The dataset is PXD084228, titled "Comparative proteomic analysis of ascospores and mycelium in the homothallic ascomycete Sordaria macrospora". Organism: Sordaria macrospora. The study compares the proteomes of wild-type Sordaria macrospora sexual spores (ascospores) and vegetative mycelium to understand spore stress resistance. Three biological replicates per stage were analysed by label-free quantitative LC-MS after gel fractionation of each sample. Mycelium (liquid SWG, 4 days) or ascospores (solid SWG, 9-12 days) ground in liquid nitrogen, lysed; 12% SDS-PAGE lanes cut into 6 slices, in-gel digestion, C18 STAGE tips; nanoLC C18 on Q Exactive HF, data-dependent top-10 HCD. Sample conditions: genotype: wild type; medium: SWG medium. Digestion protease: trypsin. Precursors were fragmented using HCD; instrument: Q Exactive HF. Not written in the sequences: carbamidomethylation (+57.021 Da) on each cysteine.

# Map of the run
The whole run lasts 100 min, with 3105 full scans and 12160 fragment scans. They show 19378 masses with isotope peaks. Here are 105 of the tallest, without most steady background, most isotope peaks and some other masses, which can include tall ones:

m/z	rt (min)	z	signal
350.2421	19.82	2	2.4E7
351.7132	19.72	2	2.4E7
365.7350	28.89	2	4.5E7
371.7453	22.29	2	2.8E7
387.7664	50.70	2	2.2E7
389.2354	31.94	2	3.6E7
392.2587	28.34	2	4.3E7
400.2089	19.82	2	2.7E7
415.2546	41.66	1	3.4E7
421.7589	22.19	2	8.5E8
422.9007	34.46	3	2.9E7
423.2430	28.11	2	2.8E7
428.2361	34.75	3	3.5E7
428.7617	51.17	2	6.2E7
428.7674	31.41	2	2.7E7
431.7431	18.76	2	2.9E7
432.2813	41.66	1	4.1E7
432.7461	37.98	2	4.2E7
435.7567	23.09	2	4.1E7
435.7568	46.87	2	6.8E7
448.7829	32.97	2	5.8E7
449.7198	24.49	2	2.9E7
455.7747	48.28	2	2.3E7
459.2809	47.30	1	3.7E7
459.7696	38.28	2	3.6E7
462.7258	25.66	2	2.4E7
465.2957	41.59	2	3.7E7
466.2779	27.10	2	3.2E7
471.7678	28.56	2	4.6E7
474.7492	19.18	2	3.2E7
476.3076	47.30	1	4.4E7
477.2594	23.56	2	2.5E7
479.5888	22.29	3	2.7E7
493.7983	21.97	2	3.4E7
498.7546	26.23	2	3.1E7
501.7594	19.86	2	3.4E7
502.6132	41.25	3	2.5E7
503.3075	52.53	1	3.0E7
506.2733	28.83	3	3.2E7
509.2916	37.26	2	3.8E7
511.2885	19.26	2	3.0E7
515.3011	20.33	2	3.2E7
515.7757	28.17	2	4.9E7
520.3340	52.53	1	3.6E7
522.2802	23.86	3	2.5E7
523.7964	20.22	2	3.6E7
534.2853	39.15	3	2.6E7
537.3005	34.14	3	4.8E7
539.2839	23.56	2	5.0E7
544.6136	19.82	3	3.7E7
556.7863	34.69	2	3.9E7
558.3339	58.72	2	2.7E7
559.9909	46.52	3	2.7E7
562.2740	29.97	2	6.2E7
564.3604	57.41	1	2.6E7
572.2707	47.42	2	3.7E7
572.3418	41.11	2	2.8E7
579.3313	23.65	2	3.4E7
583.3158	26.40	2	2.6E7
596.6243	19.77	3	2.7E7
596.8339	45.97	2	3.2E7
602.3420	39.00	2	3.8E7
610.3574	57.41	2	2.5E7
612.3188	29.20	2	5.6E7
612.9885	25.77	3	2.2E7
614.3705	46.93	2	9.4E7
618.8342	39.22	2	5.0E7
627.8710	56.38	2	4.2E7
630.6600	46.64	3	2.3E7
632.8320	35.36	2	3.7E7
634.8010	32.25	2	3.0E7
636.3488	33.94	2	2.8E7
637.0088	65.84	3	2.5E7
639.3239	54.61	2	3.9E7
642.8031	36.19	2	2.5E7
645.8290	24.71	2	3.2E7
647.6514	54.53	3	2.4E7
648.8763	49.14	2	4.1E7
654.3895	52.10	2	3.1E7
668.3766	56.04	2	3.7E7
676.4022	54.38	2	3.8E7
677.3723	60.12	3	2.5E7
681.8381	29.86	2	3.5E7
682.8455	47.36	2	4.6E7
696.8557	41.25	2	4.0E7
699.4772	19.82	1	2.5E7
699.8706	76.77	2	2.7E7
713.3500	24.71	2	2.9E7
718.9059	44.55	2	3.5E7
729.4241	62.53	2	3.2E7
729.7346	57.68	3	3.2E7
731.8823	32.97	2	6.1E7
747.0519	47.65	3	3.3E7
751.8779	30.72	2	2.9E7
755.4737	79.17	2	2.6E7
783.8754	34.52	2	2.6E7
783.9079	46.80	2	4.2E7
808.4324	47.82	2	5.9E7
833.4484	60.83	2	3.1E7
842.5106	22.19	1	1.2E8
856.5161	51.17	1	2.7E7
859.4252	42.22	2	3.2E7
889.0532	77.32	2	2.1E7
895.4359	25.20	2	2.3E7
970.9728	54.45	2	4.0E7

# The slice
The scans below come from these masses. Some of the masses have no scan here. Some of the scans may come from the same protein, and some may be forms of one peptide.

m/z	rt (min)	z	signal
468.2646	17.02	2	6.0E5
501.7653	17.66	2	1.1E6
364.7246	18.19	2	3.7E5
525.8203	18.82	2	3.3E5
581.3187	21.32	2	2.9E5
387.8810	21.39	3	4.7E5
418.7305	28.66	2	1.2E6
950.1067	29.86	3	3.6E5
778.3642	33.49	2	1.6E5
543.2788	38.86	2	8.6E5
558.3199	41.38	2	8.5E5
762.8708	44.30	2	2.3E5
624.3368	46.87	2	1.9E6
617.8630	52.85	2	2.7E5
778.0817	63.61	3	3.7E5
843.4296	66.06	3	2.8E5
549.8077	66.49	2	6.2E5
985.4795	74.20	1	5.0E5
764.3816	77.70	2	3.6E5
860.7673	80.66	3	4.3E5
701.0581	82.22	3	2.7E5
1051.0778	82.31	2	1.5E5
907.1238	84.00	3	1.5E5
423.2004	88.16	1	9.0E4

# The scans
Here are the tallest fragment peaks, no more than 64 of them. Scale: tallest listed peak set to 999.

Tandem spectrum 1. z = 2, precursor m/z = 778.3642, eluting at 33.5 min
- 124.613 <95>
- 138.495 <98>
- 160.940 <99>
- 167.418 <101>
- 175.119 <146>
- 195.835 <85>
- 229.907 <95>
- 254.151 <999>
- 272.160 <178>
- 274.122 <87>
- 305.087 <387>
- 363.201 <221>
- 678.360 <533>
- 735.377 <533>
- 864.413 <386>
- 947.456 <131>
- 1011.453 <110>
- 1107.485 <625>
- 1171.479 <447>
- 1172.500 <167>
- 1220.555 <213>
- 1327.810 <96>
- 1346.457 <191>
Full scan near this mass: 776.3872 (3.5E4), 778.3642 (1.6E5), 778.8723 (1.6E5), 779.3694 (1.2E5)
Annotation:
mz,ion
175.12,y1
363.20,y3
678.36,y6
735.38,y7
864.41,y8
1011.45,y9
1171.48,y10
272.16,b3
947.46,y9-CH4SO
1107.49,y10-CH4SO
254.15,b3-H2O
274.12,int. IC
Rank 1: GTIICM[Oxidation]EGPAFSTR [0.99]

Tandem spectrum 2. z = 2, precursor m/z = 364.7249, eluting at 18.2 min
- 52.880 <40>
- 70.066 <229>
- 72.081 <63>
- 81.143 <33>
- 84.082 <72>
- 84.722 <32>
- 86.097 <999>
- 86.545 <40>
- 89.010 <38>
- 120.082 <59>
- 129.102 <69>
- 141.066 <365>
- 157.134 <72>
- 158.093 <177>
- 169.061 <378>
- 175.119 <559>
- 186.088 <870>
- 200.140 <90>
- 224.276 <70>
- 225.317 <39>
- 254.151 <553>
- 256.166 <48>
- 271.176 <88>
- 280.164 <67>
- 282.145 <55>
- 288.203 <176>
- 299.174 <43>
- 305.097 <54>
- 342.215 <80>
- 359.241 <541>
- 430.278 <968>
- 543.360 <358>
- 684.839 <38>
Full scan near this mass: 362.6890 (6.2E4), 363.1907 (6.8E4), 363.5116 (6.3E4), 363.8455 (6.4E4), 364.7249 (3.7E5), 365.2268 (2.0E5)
Annotation:
mz,ion
175.12,y1
288.20,y2
359.24,y3
430.28,y4
543.36,y5
186.09,b2
299.17,b3
342.22,y3-NH3
169.06,b2-NH3
282.15,b3-NH3
158.09,a2
271.18,a3
256.17,int. IAA
86.10,Imm-L/I
Rank 1: ANIAALR [0.99]

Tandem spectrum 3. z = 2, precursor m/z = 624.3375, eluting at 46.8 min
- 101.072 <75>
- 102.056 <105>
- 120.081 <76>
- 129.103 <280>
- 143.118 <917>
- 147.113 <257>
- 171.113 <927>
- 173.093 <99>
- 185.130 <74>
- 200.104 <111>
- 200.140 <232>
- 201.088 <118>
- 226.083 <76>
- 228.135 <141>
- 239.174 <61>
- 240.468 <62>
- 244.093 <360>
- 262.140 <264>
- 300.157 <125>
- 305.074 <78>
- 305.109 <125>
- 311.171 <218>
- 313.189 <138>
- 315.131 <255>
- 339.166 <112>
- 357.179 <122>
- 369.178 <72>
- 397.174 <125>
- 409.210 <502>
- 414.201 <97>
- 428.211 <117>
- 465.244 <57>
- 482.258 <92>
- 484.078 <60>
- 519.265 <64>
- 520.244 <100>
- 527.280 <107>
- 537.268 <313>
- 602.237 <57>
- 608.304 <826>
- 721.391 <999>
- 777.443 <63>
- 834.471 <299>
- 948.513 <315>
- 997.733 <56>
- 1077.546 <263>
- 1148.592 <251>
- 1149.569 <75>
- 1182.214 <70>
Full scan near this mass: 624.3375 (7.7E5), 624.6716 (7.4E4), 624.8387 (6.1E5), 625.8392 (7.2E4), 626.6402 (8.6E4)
Annotation:
mz,ion
147.11,y1
262.14,y2
409.21,y3
537.27,y4
608.30,y5
721.39,y6
834.47,y7
948.51,y8
1077.55,y9
1148.59,y10
171.11,b2
300.16,b3
414.20,b4
527.28,b5
129.10,y1-H2O
519.27,y4-H2O
520.24,y4-NH3
397.17,b4-NH3
143.12,a2
173.09,int. AE-CO
185.13,int. LA
200.10,int. AQ
200.14,int. NI-CO
201.09,int. AE
226.08,int. EN-H2O
228.14,int. NI
244.09,int. EN
313.19,int. LAQ
315.13,int. AEN
339.17,int. ENI-H2O
357.18,int. ENI
428.21,int. AENI
101.07,Imm-Q
102.06,Imm-E
120.08,Imm-F
Rank 1: VAENILAQFDK [0.99]

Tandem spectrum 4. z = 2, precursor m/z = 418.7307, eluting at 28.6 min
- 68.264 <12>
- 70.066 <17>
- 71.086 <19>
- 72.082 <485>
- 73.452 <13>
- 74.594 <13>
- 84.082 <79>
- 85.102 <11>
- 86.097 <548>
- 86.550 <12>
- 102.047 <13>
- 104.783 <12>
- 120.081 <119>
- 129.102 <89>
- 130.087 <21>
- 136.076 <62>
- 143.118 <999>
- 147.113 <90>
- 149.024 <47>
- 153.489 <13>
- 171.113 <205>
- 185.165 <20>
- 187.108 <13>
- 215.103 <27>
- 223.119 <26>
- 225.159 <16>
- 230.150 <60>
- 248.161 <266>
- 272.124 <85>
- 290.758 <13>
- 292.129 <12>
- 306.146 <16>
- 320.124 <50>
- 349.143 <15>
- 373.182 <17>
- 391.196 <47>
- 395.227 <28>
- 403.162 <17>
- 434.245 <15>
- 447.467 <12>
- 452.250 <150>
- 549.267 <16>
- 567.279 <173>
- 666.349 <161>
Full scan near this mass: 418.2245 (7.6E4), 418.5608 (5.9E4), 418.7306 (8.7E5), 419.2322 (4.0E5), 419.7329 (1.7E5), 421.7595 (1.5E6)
Annotation:
mz,ion
147.11,y1
248.16,y2
395.23,y3
452.25,y4
567.28,y5
666.35,y6
171.11,b2
129.10,y1-H2O
130.09,y1-NH3
230.15,y2-H2O
434.25,y4-H2O
549.27,y5-H2O
143.12,a2
187.11,int. VD-CO
215.10,int. VD
272.12,int. VDG
306.15,int. GFT
320.12,int. DGF
72.08,Imm-V
84.08,Imm-K-NH3
86.10,Imm-L/I
120.08,Imm-F
Rank 1: GLVDGFTK [0.99]

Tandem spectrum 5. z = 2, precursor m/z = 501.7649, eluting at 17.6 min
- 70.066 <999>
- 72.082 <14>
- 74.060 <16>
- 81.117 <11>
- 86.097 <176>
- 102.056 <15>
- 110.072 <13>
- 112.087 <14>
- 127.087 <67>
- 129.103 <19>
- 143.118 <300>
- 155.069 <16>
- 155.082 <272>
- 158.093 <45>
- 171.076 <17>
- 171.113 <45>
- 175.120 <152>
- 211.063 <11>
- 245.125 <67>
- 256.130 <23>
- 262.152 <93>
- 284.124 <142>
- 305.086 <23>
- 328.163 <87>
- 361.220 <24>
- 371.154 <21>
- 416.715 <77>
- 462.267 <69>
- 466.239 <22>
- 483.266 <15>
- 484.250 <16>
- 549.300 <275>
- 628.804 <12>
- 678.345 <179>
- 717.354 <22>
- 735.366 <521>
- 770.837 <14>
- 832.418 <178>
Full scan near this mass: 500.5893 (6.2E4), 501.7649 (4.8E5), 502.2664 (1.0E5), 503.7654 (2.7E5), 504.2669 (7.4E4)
Annotation:
mz,ion
175.12,y1
262.15,y2
361.22,y3
462.27,y4
549.30,y5
678.35,y6
735.37,y7
832.42,y8
416.72,y8²⁺
171.11,b2
158.09,y1-NH3
245.13,y2-NH3
717.35,y7-H2O
143.12,a2
127.09,int. PG-CO
155.08,int. PG
284.12,int. PGE
371.15,int. PGES
70.07,Imm-P
72.08,Imm-V
74.06,Imm-T
86.10,Imm-L/I
102.06,Imm-E
112.09,Imm-R-NH3
Rank 1: GLPGESTVSR [0.99]

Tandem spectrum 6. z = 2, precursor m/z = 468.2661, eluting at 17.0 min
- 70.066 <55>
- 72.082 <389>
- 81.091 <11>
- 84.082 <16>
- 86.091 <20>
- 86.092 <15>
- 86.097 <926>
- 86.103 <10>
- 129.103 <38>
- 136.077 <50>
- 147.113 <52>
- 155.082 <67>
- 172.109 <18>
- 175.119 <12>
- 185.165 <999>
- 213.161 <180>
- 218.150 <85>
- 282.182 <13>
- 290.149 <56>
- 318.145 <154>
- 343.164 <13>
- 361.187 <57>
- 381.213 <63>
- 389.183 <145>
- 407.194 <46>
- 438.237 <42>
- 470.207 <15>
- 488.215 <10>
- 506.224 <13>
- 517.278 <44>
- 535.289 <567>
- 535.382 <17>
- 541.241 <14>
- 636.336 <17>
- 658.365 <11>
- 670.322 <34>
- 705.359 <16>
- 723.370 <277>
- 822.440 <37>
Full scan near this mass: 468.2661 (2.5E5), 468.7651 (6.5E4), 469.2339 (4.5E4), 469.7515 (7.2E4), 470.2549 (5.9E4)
Annotation:
mz,ion
147.11,y1
218.15,y2
381.21,y3
438.24,y4
535.29,y5
636.34,y6
723.37,y7
822.44,y8
213.16,b2
129.10,y1-H2O
705.36,y7-H2O
282.18,b3-H2O
185.17,a2
155.08,int. PG
318.15,int. PGY
343.16,int. STPG
389.18,int. PGYA
70.07,Imm-P
72.08,Imm-V
84.08,Imm-K-NH3
86.10,Imm-L/I
136.08,Imm-Y
Rank 1: LVSTPGYAK [0.99]

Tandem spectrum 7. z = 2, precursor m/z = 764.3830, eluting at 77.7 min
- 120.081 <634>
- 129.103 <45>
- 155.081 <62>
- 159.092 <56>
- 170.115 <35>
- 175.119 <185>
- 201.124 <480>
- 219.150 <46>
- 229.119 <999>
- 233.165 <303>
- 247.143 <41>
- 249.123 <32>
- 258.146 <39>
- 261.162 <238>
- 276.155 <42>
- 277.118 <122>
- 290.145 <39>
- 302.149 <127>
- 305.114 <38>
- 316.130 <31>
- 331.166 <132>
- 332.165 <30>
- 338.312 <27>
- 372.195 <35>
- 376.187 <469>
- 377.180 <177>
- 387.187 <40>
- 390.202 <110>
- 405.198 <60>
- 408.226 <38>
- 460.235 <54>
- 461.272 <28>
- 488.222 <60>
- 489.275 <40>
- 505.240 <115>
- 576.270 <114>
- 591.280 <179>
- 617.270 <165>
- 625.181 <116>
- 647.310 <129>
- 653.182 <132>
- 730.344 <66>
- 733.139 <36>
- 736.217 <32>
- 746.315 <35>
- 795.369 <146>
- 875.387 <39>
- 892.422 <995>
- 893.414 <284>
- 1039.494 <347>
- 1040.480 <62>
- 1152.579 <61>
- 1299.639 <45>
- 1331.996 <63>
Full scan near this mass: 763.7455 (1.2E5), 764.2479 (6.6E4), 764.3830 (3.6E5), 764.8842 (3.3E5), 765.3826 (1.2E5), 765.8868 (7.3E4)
Annotation:
mz,ion
276.16,y2
405.20,y3
591.28,y4
795.37,y6
892.42,y7
1039.49,y8
1152.58,y9
1299.64,y10
229.12,b2
376.19,b3
489.28,b4
129.10,y1-H2O
258.15,y2-H2O
387.19,y3-H2O
875.39,y7-NH3
201.12,a2
155.08,int. PG
233.17,int. FL-CO
249.12,int. EF-CO
261.16,int. FL
277.12,int. EF
302.15,int. FPG
316.13,int. WE
372.20,int. EFL-H2O
390.20,int. EFL
408.23,int. FLF
617.27,int. PGFWE
746.32,int. PGFWEE
120.08,Imm-F
159.09,Imm-W
Rank 1: VEFLFPGFWEEK [0.99]

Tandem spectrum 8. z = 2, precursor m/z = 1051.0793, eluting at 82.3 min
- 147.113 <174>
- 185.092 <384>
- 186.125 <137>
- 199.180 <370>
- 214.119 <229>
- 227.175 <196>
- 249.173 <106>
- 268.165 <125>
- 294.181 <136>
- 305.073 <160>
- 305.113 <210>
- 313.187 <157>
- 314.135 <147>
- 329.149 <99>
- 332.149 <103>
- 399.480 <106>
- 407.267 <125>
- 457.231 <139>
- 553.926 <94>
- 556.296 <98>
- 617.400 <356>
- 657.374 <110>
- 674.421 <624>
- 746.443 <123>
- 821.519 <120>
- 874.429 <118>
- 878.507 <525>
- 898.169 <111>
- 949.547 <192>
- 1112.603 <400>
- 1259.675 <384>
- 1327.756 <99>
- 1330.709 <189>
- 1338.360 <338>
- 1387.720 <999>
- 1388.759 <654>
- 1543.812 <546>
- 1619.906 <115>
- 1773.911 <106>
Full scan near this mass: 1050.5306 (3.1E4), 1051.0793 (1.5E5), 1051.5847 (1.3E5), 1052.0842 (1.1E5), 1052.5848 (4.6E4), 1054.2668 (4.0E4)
Annotation:
mz,ion
147.11,y1
294.18,y2
407.27,y3
617.40,y5
674.42,y6
878.51,y8
949.55,y9
1112.60,y10
1259.68,y11
1330.71,y12
1387.72,y13
1543.81,y15
1773.91,y17
227.18,b2
199.18,a2
214.12,int. GVG
268.17,int. GPI
Rank 1: LLTTEGVGAFYAGFGPILFK [0.99]

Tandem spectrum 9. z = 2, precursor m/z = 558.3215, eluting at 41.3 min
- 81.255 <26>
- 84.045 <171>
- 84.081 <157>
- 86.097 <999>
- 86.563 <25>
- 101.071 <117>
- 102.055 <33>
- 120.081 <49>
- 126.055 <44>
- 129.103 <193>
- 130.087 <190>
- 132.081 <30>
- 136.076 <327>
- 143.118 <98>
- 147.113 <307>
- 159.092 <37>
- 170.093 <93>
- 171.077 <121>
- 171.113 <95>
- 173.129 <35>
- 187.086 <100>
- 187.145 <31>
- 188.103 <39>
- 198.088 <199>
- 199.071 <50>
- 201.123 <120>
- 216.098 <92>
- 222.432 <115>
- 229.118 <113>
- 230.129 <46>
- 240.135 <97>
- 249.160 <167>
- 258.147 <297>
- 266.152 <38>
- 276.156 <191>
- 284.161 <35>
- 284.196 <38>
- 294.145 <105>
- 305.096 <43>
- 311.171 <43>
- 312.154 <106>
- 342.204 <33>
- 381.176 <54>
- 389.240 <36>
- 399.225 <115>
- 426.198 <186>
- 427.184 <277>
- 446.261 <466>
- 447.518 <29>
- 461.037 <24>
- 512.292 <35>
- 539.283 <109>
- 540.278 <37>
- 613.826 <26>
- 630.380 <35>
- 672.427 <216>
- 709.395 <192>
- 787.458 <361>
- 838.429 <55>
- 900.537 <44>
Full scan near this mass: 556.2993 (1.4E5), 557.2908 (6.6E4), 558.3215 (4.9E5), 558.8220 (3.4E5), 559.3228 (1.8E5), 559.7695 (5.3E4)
Annotation:
mz,ion
147.11,y1
276.16,y2
389.24,y3
446.26,y4
672.43,y6
787.46,y7
900.54,y8
216.10,b2
129.10,y1-H2O
130.09,y1-NH3
258.15,y2-H2O
198.09,b2-H2O
199.07,b2-NH3
311.17,b3-H2O
312.15,b3-NH3
426.20,b4-H2O
427.18,b4-NH3
539.28,b5-H2O
709.40,b7-H2O
101.07,a1
188.10,a2
143.12,int. IG-CO
171.11,int. IG
173.13,int. SI-CO
201.12,int. SI
229.12,int. ID
284.20,int. LIG
342.20,int. IDL
399.23,int. DLIG
84.05,Imm-E-H2O
84.08,Imm-K-NH3
86.10,Imm-L/I
102.06,Imm-E
Rank 1: QSIDLIGIEK [0.99]

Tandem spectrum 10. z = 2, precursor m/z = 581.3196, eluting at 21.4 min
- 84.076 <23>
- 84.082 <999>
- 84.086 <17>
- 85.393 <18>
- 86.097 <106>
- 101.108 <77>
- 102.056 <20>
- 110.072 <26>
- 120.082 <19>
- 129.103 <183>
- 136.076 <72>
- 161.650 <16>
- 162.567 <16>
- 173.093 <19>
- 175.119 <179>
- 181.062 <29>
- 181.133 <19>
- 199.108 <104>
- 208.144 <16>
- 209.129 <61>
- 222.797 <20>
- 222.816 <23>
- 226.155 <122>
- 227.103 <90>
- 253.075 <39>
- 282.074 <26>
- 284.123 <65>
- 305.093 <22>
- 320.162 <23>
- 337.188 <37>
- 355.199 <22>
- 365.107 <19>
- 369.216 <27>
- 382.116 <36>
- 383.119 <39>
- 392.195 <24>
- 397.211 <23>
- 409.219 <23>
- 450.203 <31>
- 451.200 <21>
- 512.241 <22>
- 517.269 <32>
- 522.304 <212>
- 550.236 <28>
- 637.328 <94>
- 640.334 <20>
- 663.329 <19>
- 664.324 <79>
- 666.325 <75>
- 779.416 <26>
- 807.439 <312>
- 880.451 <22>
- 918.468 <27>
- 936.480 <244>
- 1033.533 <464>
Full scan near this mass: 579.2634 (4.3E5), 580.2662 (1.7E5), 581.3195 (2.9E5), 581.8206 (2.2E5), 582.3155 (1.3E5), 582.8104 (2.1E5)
Annotation:
mz,ion
175.12,y1
409.22,y3
522.30,y4
637.33,y5
807.44,y7
936.48,y8
1033.53,y9
517.27,y9²⁺
226.16,b2
355.20,b3
640.33,b6
392.20,y3-NH3
918.47,y8-H2O
208.14,b2-H2O
209.13,b2-NH3
337.19,b3-H2O
101.11,a1
199.11,int. PE-CO
227.10,int. PE
284.12,int. PEG
397.21,int. PEGL
84.08,Imm-K-NH3
86.10,Imm-L/I
102.06,Imm-E
136.08,Imm-Y
Rank 1: KPEGLDLYAR [0.99]

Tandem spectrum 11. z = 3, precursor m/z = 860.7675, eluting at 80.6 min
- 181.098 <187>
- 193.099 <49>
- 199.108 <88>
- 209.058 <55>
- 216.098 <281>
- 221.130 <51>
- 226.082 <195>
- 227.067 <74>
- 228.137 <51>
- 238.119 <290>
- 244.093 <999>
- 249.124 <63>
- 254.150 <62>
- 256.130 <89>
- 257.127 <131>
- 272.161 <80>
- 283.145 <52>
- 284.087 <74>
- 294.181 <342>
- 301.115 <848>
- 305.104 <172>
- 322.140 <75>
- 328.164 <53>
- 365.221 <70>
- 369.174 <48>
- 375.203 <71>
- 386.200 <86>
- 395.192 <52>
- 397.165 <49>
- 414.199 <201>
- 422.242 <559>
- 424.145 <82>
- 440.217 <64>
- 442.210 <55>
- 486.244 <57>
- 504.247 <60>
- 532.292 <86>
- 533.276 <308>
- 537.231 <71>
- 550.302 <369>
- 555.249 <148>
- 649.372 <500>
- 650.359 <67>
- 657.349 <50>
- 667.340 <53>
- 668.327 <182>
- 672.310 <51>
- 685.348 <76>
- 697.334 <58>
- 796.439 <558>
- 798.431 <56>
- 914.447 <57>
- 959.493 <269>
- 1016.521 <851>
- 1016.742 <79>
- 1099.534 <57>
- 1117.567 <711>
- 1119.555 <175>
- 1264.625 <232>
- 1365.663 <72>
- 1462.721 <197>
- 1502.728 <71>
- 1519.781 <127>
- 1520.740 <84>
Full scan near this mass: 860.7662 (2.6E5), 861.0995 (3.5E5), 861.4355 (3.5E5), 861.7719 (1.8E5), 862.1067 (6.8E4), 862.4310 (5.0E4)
Annotation:
mz,ion
294.18,y2
365.22,y3
422.24,y4
550.30,y5
649.37,y6
796.44,y7
959.49,y8
1016.52,y9
1117.57,y10
1264.63,y11
1365.66,y12
1462.72,y13
1519.78,y14
244.09,b2
301.12,b3
414.20,b4
685.35,b7
914.45,b10
533.28,y5-NH3
1502.73,y14-NH3
226.08,b2-H2O
227.07,b2-NH3
284.09,b3-NH3
397.17,b4-NH3
555.25,b6-NH3
667.34,b7-H2O
668.33,b7-NH3
216.10,a2
181.10,int. PT-H2O
199.11,int. PT
221.13,int. TF-CO
238.12,int. GPT-H2O
249.12,int. TF
254.15,int. ISA-H2O
256.13,int. GPT
257.13,int. QGA
272.16,int. ISA
322.14,int. TGY
375.20,int. FVQ
504.25,int. PTFTG
Rank 1: NEGISALATGFGPTFTGYFVQGAFK [0.99]

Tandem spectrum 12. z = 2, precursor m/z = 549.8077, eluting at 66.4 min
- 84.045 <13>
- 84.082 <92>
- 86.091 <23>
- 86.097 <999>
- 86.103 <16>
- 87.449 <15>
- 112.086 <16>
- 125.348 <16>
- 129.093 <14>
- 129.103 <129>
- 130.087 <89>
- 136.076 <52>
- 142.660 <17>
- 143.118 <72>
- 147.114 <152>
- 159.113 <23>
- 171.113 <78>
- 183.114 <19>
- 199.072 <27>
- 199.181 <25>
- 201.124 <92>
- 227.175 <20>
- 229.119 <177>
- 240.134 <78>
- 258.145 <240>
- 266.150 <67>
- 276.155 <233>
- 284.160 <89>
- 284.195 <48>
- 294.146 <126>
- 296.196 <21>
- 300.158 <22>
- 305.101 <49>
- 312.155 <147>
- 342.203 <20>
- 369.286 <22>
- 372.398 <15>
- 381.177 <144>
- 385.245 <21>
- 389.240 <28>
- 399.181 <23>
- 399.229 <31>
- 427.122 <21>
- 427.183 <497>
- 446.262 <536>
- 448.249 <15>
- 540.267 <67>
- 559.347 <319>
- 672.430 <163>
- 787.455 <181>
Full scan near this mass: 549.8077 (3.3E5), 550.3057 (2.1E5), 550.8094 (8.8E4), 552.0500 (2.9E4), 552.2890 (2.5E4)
Compared with scan 9, this peptide measures about 17.03 Da lighter. Shared peaks include scan 9's y1, y2, y3, y4, y6 and y7. Shifted by that mass: that scan's b2 to 199.07.
Annotation:
mz,ion
147.11,y1
276.16,y2
389.24,y3
446.26,y4
559.35,y5
672.43,y6
787.46,y7
199.07,b2
312.16,b3
427.18,b4
540.27,b5
129.10,y1-H2O
130.09,y1-NH3
258.15,y2-H2O
294.15,b3-H2O
84.05,a1
284.16,a3
143.12,int. IG-CO
171.11,int. IG
183.11,int. SI-H2O
199.18,int. LI-CO
201.12,int. SI
227.18,int. LI
229.12,int. ID
284.20,int. LIG
300.16,int. GIE
342.20,int. IDL
84.08,Imm-K-NH3
86.10,Imm-L/I
Rank 1: [Gln->pyro-Glu]-QSIDLIGIEK [0.99]

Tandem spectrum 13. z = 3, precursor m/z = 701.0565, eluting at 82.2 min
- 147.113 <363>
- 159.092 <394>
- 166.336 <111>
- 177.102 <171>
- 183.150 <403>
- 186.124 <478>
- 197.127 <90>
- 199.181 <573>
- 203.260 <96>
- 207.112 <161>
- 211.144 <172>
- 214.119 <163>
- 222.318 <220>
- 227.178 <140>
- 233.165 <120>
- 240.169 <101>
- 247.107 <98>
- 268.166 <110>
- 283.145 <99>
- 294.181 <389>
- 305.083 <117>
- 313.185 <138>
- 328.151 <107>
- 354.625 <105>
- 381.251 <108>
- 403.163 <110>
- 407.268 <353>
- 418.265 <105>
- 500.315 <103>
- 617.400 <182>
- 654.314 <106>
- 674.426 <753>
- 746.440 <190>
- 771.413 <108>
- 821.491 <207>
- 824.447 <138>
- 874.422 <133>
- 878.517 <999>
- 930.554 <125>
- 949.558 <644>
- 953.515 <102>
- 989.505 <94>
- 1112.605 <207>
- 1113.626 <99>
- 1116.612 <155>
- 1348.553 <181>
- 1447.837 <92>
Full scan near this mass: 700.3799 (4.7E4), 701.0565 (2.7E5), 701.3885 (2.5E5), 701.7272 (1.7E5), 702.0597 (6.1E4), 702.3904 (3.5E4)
Same neutral mass as scan 8, in a different charge state and at about the same time. Shared peaks include that scan's y1, y2, y3, y5, y6, y8, y9 and y10.
Annotation:
mz,ion
147.11,y1
294.18,y2
407.27,y3
617.40,y5
674.43,y6
821.49,y7
878.52,y8
949.56,y9
1112.61,y10
227.18,b2
771.41,b8
824.45,b9-H2O
199.18,a2
183.15,int. PI-CO
211.14,int. PI
214.12,int. GVG
268.17,int. GPI
381.25,int. GPIL
Rank 1: LLTTEGVGAFYAGFGPILFK [0.90]

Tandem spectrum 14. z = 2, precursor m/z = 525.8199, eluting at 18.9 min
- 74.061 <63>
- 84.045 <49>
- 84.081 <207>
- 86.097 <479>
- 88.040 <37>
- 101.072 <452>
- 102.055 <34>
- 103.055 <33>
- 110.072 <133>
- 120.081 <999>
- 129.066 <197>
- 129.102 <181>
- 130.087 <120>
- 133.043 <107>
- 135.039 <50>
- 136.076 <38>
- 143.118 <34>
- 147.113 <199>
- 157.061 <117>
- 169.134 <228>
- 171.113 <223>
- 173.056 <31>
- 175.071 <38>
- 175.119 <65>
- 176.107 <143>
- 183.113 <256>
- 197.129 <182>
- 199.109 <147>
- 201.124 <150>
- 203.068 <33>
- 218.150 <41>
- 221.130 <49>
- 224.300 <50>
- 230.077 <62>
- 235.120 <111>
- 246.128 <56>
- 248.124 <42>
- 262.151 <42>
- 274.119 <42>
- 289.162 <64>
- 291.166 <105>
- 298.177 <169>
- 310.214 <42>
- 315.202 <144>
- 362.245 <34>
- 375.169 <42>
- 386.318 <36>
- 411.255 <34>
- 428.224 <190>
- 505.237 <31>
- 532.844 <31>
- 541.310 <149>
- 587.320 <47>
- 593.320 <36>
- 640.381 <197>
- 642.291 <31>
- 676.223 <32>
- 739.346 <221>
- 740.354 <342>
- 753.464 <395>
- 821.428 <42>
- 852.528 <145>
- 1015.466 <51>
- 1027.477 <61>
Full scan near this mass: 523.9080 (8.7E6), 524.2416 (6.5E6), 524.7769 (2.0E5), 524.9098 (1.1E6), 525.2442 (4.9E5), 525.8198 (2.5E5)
Annotation:
mz,ion
147.11,y1
291.17,y3
428.22,y4
541.31,y5
640.38,y6
753.46,y7
852.53,y8
199.11,b2
298.18,b3
411.26,b4
129.10,y1-H2O
130.09,y1-NH3
262.15,y5-H2O²⁺
74.06,a1
171.11,a2
310.21,int. PVL
84.08,Imm-K-NH3
86.10,Imm-L/I
110.07,Imm-H
Rank 1: TPVLVLHGSK [0.99]

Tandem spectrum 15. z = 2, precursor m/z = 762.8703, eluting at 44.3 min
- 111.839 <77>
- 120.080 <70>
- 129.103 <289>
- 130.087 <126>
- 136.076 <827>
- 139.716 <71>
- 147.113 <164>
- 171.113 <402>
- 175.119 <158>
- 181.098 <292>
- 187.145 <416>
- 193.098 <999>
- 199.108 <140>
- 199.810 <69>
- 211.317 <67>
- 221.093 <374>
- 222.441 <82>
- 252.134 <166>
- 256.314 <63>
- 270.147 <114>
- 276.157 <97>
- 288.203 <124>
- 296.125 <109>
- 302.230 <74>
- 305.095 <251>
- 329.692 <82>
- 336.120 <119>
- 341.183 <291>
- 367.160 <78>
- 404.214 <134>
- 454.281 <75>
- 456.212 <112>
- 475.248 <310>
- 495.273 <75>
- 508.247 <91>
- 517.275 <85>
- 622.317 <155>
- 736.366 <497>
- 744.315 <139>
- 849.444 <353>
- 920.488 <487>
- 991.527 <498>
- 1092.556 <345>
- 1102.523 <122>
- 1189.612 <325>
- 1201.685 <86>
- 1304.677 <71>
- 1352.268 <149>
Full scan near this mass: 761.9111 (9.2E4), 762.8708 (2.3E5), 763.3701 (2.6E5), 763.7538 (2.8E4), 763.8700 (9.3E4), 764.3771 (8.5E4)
Annotation:
mz,ion
147.11,y1
276.16,y2
404.21,y3
475.25,y4
622.32,y5
736.37,y6
849.44,y7
920.49,y8
991.53,y9
1092.56,y10
1189.61,y11
221.09,b2
336.12,b3
129.10,y1-H2O
130.09,y1-NH3
193.10,a2
171.11,int. PT-CO
181.10,int. PT-H2O
199.11,int. PT
252.13,int. PTA-H2O
270.15,int. PTA
341.18,int. PTAA
120.08,Imm-F
136.08,Imm-Y
Rank 1: GYDPTAAINFAQEK [0.99]

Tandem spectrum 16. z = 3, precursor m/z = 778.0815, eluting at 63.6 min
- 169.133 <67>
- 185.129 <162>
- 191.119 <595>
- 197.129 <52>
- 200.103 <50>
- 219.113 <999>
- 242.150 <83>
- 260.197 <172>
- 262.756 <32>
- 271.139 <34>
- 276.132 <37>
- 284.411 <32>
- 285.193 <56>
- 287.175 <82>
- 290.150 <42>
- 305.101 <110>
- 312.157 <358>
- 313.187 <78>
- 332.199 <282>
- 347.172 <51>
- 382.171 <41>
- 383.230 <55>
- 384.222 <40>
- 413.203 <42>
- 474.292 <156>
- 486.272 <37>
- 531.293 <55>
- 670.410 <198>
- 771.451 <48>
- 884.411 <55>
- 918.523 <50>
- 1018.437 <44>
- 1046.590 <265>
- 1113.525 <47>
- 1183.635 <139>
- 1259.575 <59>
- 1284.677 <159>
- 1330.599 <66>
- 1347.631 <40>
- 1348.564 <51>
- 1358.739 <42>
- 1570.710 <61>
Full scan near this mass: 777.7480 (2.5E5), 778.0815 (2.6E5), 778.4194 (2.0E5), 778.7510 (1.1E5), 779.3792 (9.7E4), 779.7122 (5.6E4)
Annotation:
mz,ion
260.20,y2
474.29,y4
670.41,y6
771.45,y7
918.52,y8
1046.59,y10
1183.64,y11
1284.68,y12
219.11,b2
332.20,b3
531.29,b6
486.27,y9-H2O²⁺
191.12,a2
169.13,int. PV-CO
185.13,int. AL
197.13,int. PV
200.10,int. AGA
242.15,int. LAG
276.13,int. GAF
312.16,int. PVD
313.19,int. ALAG
413.20,int. TPVD
Rank 1: FALAGALGCSVTHGAFTPVDVIK with an M+1 precursor [0.99]

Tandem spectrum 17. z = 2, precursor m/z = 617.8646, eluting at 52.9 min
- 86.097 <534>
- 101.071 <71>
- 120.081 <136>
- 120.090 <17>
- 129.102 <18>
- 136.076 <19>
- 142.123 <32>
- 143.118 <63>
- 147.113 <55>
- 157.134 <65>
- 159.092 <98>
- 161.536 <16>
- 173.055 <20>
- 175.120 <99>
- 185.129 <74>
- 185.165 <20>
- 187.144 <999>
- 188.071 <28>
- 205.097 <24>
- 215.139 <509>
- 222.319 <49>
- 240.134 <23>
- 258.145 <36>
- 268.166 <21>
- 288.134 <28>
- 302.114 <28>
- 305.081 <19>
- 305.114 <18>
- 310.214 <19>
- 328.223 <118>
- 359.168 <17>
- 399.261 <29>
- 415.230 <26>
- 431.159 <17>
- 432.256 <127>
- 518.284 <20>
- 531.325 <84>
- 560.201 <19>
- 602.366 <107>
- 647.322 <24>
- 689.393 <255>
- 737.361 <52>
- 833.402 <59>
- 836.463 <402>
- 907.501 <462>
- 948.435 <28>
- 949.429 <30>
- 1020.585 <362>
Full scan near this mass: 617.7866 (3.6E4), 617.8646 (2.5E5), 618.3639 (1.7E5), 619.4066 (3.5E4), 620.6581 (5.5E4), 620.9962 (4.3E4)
Annotation:
mz,ion
175.12,y1
432.26,y4
531.33,y5
602.37,y6
689.39,y7
836.46,y8
907.50,y9
1020.59,y10
215.14,b2
328.22,b3
399.26,b4
415.23,y4-NH3
310.21,b3-H2O
187.14,a2
157.13,int. IA-CO
185.13,int. IA
240.13,int. SAV-H2O
258.15,int. SAV
86.10,Imm-L/I
120.08,Imm-F
Rank 1: TIIAFSAVGSLR [0.99]

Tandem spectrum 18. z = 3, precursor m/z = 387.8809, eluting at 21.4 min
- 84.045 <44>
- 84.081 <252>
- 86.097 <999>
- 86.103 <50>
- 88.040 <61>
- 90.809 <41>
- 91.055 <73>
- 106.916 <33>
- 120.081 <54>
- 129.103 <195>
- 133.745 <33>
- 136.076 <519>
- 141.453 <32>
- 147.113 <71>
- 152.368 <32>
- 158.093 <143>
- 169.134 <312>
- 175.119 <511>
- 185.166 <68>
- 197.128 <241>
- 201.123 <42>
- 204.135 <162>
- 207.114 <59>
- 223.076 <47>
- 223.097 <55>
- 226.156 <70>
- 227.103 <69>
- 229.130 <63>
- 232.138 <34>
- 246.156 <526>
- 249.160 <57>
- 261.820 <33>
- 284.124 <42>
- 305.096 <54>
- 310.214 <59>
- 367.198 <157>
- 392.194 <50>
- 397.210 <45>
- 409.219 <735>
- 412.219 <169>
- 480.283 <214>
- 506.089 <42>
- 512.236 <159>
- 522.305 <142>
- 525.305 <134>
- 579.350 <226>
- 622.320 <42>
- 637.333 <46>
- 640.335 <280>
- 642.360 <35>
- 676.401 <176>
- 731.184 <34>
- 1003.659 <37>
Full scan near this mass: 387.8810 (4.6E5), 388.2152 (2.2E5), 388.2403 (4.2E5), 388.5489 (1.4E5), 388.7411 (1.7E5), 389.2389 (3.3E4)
Same neutral mass as scan 10, at another charge and at about the same time. Shared peaks include that scan's b2, b6, y1, y3, y4 and y5.
Annotation:
mz,ion
175.12,y1
246.16,y2
409.22,y3
522.31,y4
637.33,y5
226.16,b2
412.22,b4
525.31,b5
640.34,b6
158.09,y1-NH3
229.13,y2-NH3
392.19,y3-NH3
367.20,y6-NH3²⁺
622.32,b6-H2O
227.10,int. PE
284.12,int. PEG
397.21,int. PEGL
512.24,int. PEGLD
84.05,Imm-E-H2O
84.08,Imm-K-NH3
86.10,Imm-L/I
88.04,Imm-D
136.08,Imm-Y
Rank 1: KPEGLDLYAR [0.99]

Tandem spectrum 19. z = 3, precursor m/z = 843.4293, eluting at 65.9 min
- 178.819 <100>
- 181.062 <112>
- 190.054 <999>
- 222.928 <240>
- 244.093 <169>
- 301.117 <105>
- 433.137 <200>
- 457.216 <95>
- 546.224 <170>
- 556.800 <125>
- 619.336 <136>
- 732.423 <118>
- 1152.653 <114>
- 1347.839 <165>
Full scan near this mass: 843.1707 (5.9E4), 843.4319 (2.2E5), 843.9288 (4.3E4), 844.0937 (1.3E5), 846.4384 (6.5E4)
Annotation:
mz,ion
619.34,y7
732.42,y8
1152.65,y12
190.05,b1
433.14,b3
546.22,b4
244.09,int. EN
Rank 1: [Acetyl]-M[Oxidation]ENLPTTYDGPVHIAVIGGTGLSK [0.90]

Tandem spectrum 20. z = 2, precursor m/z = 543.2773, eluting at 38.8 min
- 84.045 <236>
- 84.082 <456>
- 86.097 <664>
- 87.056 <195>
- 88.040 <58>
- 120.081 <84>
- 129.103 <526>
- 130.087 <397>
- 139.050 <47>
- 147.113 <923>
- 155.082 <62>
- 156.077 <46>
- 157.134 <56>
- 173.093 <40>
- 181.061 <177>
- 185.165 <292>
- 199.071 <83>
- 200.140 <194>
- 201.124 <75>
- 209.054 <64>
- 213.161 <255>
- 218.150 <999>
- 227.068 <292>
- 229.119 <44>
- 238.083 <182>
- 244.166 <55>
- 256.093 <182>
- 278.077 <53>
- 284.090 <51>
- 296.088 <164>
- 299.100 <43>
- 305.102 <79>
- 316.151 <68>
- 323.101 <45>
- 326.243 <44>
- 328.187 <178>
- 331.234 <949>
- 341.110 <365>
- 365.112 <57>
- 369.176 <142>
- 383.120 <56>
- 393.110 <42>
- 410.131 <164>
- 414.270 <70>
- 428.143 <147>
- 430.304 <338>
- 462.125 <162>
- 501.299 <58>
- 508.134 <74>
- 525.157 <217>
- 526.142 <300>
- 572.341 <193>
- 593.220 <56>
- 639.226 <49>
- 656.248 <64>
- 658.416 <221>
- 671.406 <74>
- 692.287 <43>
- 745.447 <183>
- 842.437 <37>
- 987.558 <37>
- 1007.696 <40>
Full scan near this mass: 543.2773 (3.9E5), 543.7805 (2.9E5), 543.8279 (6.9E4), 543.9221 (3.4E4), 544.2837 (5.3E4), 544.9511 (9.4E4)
Annotation:
mz,ion
147.11,y1
218.15,y2
331.23,y3
430.30,y4
658.42,y6
745.45,y7
227.07,b2
341.11,b3
428.14,b4
656.25,b6
129.10,y1-H2O
130.09,y1-NH3
200.14,y2-H2O
201.12,y2-NH3
209.05,b2-H2O
323.10,b3-H2O
410.13,b4-H2O
525.16,b5-H2O
526.14,b5-NH3
639.23,b6-NH3
84.05,a1
199.07,a2
185.17,int. LV-CO
213.16,int. LV
229.12,int. DL
316.15,int. SDL
326.24,int. LVL
328.19,int. DLV
84.08,Imm-K-NH3
86.10,Imm-L/I
87.06,Imm-N
88.04,Imm-D
Rank 1: [Gln->pyro-Glu]-QDNSDLVLAK [0.99]

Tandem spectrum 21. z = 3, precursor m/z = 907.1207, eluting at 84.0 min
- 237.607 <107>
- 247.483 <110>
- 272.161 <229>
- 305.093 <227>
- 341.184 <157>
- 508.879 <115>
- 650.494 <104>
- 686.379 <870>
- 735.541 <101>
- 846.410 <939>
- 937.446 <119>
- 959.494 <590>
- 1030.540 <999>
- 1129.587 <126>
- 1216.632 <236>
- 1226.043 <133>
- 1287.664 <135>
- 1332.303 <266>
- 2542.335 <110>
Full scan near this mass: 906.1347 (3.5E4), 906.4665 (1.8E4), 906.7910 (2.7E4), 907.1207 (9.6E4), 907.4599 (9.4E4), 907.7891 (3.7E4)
Annotation:
mz,ion
686.38,y6
846.41,y7
959.49,y8
1030.54,y9
1129.59,y10
1216.63,y11
1287.66,y12
272.16,b3
937.45,b10
Rank 1: TAVYSVSAASAEFFASVALCPLEATR with an M+1 precursor [0.90]

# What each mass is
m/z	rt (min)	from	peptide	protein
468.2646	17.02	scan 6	LVSTPGYAK	Mitochondrial phosphate carrier protein (A0A8S8ZVT5)
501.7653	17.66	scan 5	GLPGESTVSR	Mitochondrial phosphate carrier protein (A0A8S8ZVT5)
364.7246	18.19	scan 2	ANIAALR	S-methyl-5'-thioadenosine phosphorylase (A0A8S8ZEG2)
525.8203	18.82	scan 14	TPVLVLHGSK	Phospholipase/carboxylesterase/thioesterase domain-containing protein (A0A8S8ZPJ5)
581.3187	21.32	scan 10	KPEGLDLYAR	Mitochondrial phosphate carrier protein (A0A8S8ZVT5)
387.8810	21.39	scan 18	KPEGLDLYAR	Mitochondrial phosphate carrier protein (A0A8S8ZVT5)
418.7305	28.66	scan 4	GLVDGFTK	Mitochondrial phosphate carrier protein (A0A8S8ZVT5)
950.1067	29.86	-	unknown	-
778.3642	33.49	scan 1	GTIICM[Oxidation]EGPAFSTR	S-methyl-5'-thioadenosine phosphorylase (A0A8S8ZEG2)
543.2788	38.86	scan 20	[Gln->pyro-Glu]-QDNSDLVLAK	S-methyl-5'-thioadenosine phosphorylase (A0A8S8ZEG2)
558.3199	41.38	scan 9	QSIDLIGIEK	Mitochondrial phosphate carrier protein (A0A8S8ZVT5)
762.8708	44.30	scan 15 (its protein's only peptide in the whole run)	GYDPTAAINFAQEK	CTLH domain-containing protein (A0A8S8ZS02) (rests on one peptide)
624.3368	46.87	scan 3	VAENILAQFDK	Mitochondrial phosphate carrier protein (A0A8S8ZVT5)
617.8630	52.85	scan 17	TIIAFSAVGSLR	S-methyl-5'-thioadenosine phosphorylase (A0A8S8ZEG2)
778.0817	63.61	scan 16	FALAGALGCSVTHGAFTPVDVIK with an M+1 precursor	Mitochondrial phosphate carrier protein (A0A8S8ZVT5)
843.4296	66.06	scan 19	[Acetyl]-M[Oxidation]ENLPTTYDGPVHIAVIGGTGLSK	S-methyl-5'-thioadenosine phosphorylase (A0A8S8ZEG2)
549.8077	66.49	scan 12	[Gln->pyro-Glu]-QSIDLIGIEK	Mitochondrial phosphate carrier protein (A0A8S8ZVT5)
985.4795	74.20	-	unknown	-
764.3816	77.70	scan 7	VEFLFPGFWEEK	S-methyl-5'-thioadenosine phosphorylase (A0A8S8ZEG2)
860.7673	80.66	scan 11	NEGISALATGFGPTFTGYFVQGAFK	Mitochondrial phosphate carrier protein (A0A8S8ZVT5)
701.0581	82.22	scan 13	LLTTEGVGAFYAGFGPILFK	Mitochondrial phosphate carrier protein (A0A8S8ZVT5)
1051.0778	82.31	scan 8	LLTTEGVGAFYAGFGPILFK	Mitochondrial phosphate carrier protein (A0A8S8ZVT5)
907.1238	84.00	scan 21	TAVYSVSAASAEFFASVALCPLEATR with an M+1 precursor	Mitochondrial phosphate carrier protein (A0A8S8ZVT5)
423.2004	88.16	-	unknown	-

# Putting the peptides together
- Scans 1, 2, 7, 17, 19 and 20: 6 peptides of S-methyl-5'-thioadenosine phosphorylase (SMACR_06132, A0A8S8ZEG2). These scans cover residues 1-24, 78-84, 90-101, 168-181, 263-272 and 299-310 of its 310 residues.
- Scans 3, 4, 5, 6, 8, 9, 10, 11, 12, 13, 16, 18 and 21: 10 peptides of Mitochondrial phosphate carrier protein (SMACR_01187, A0A8S8ZVT5). These scans cover residues 15-47, 71-95, 105-114, 120-145, 148-184, 199-209 and 251-260 of its 312 residues.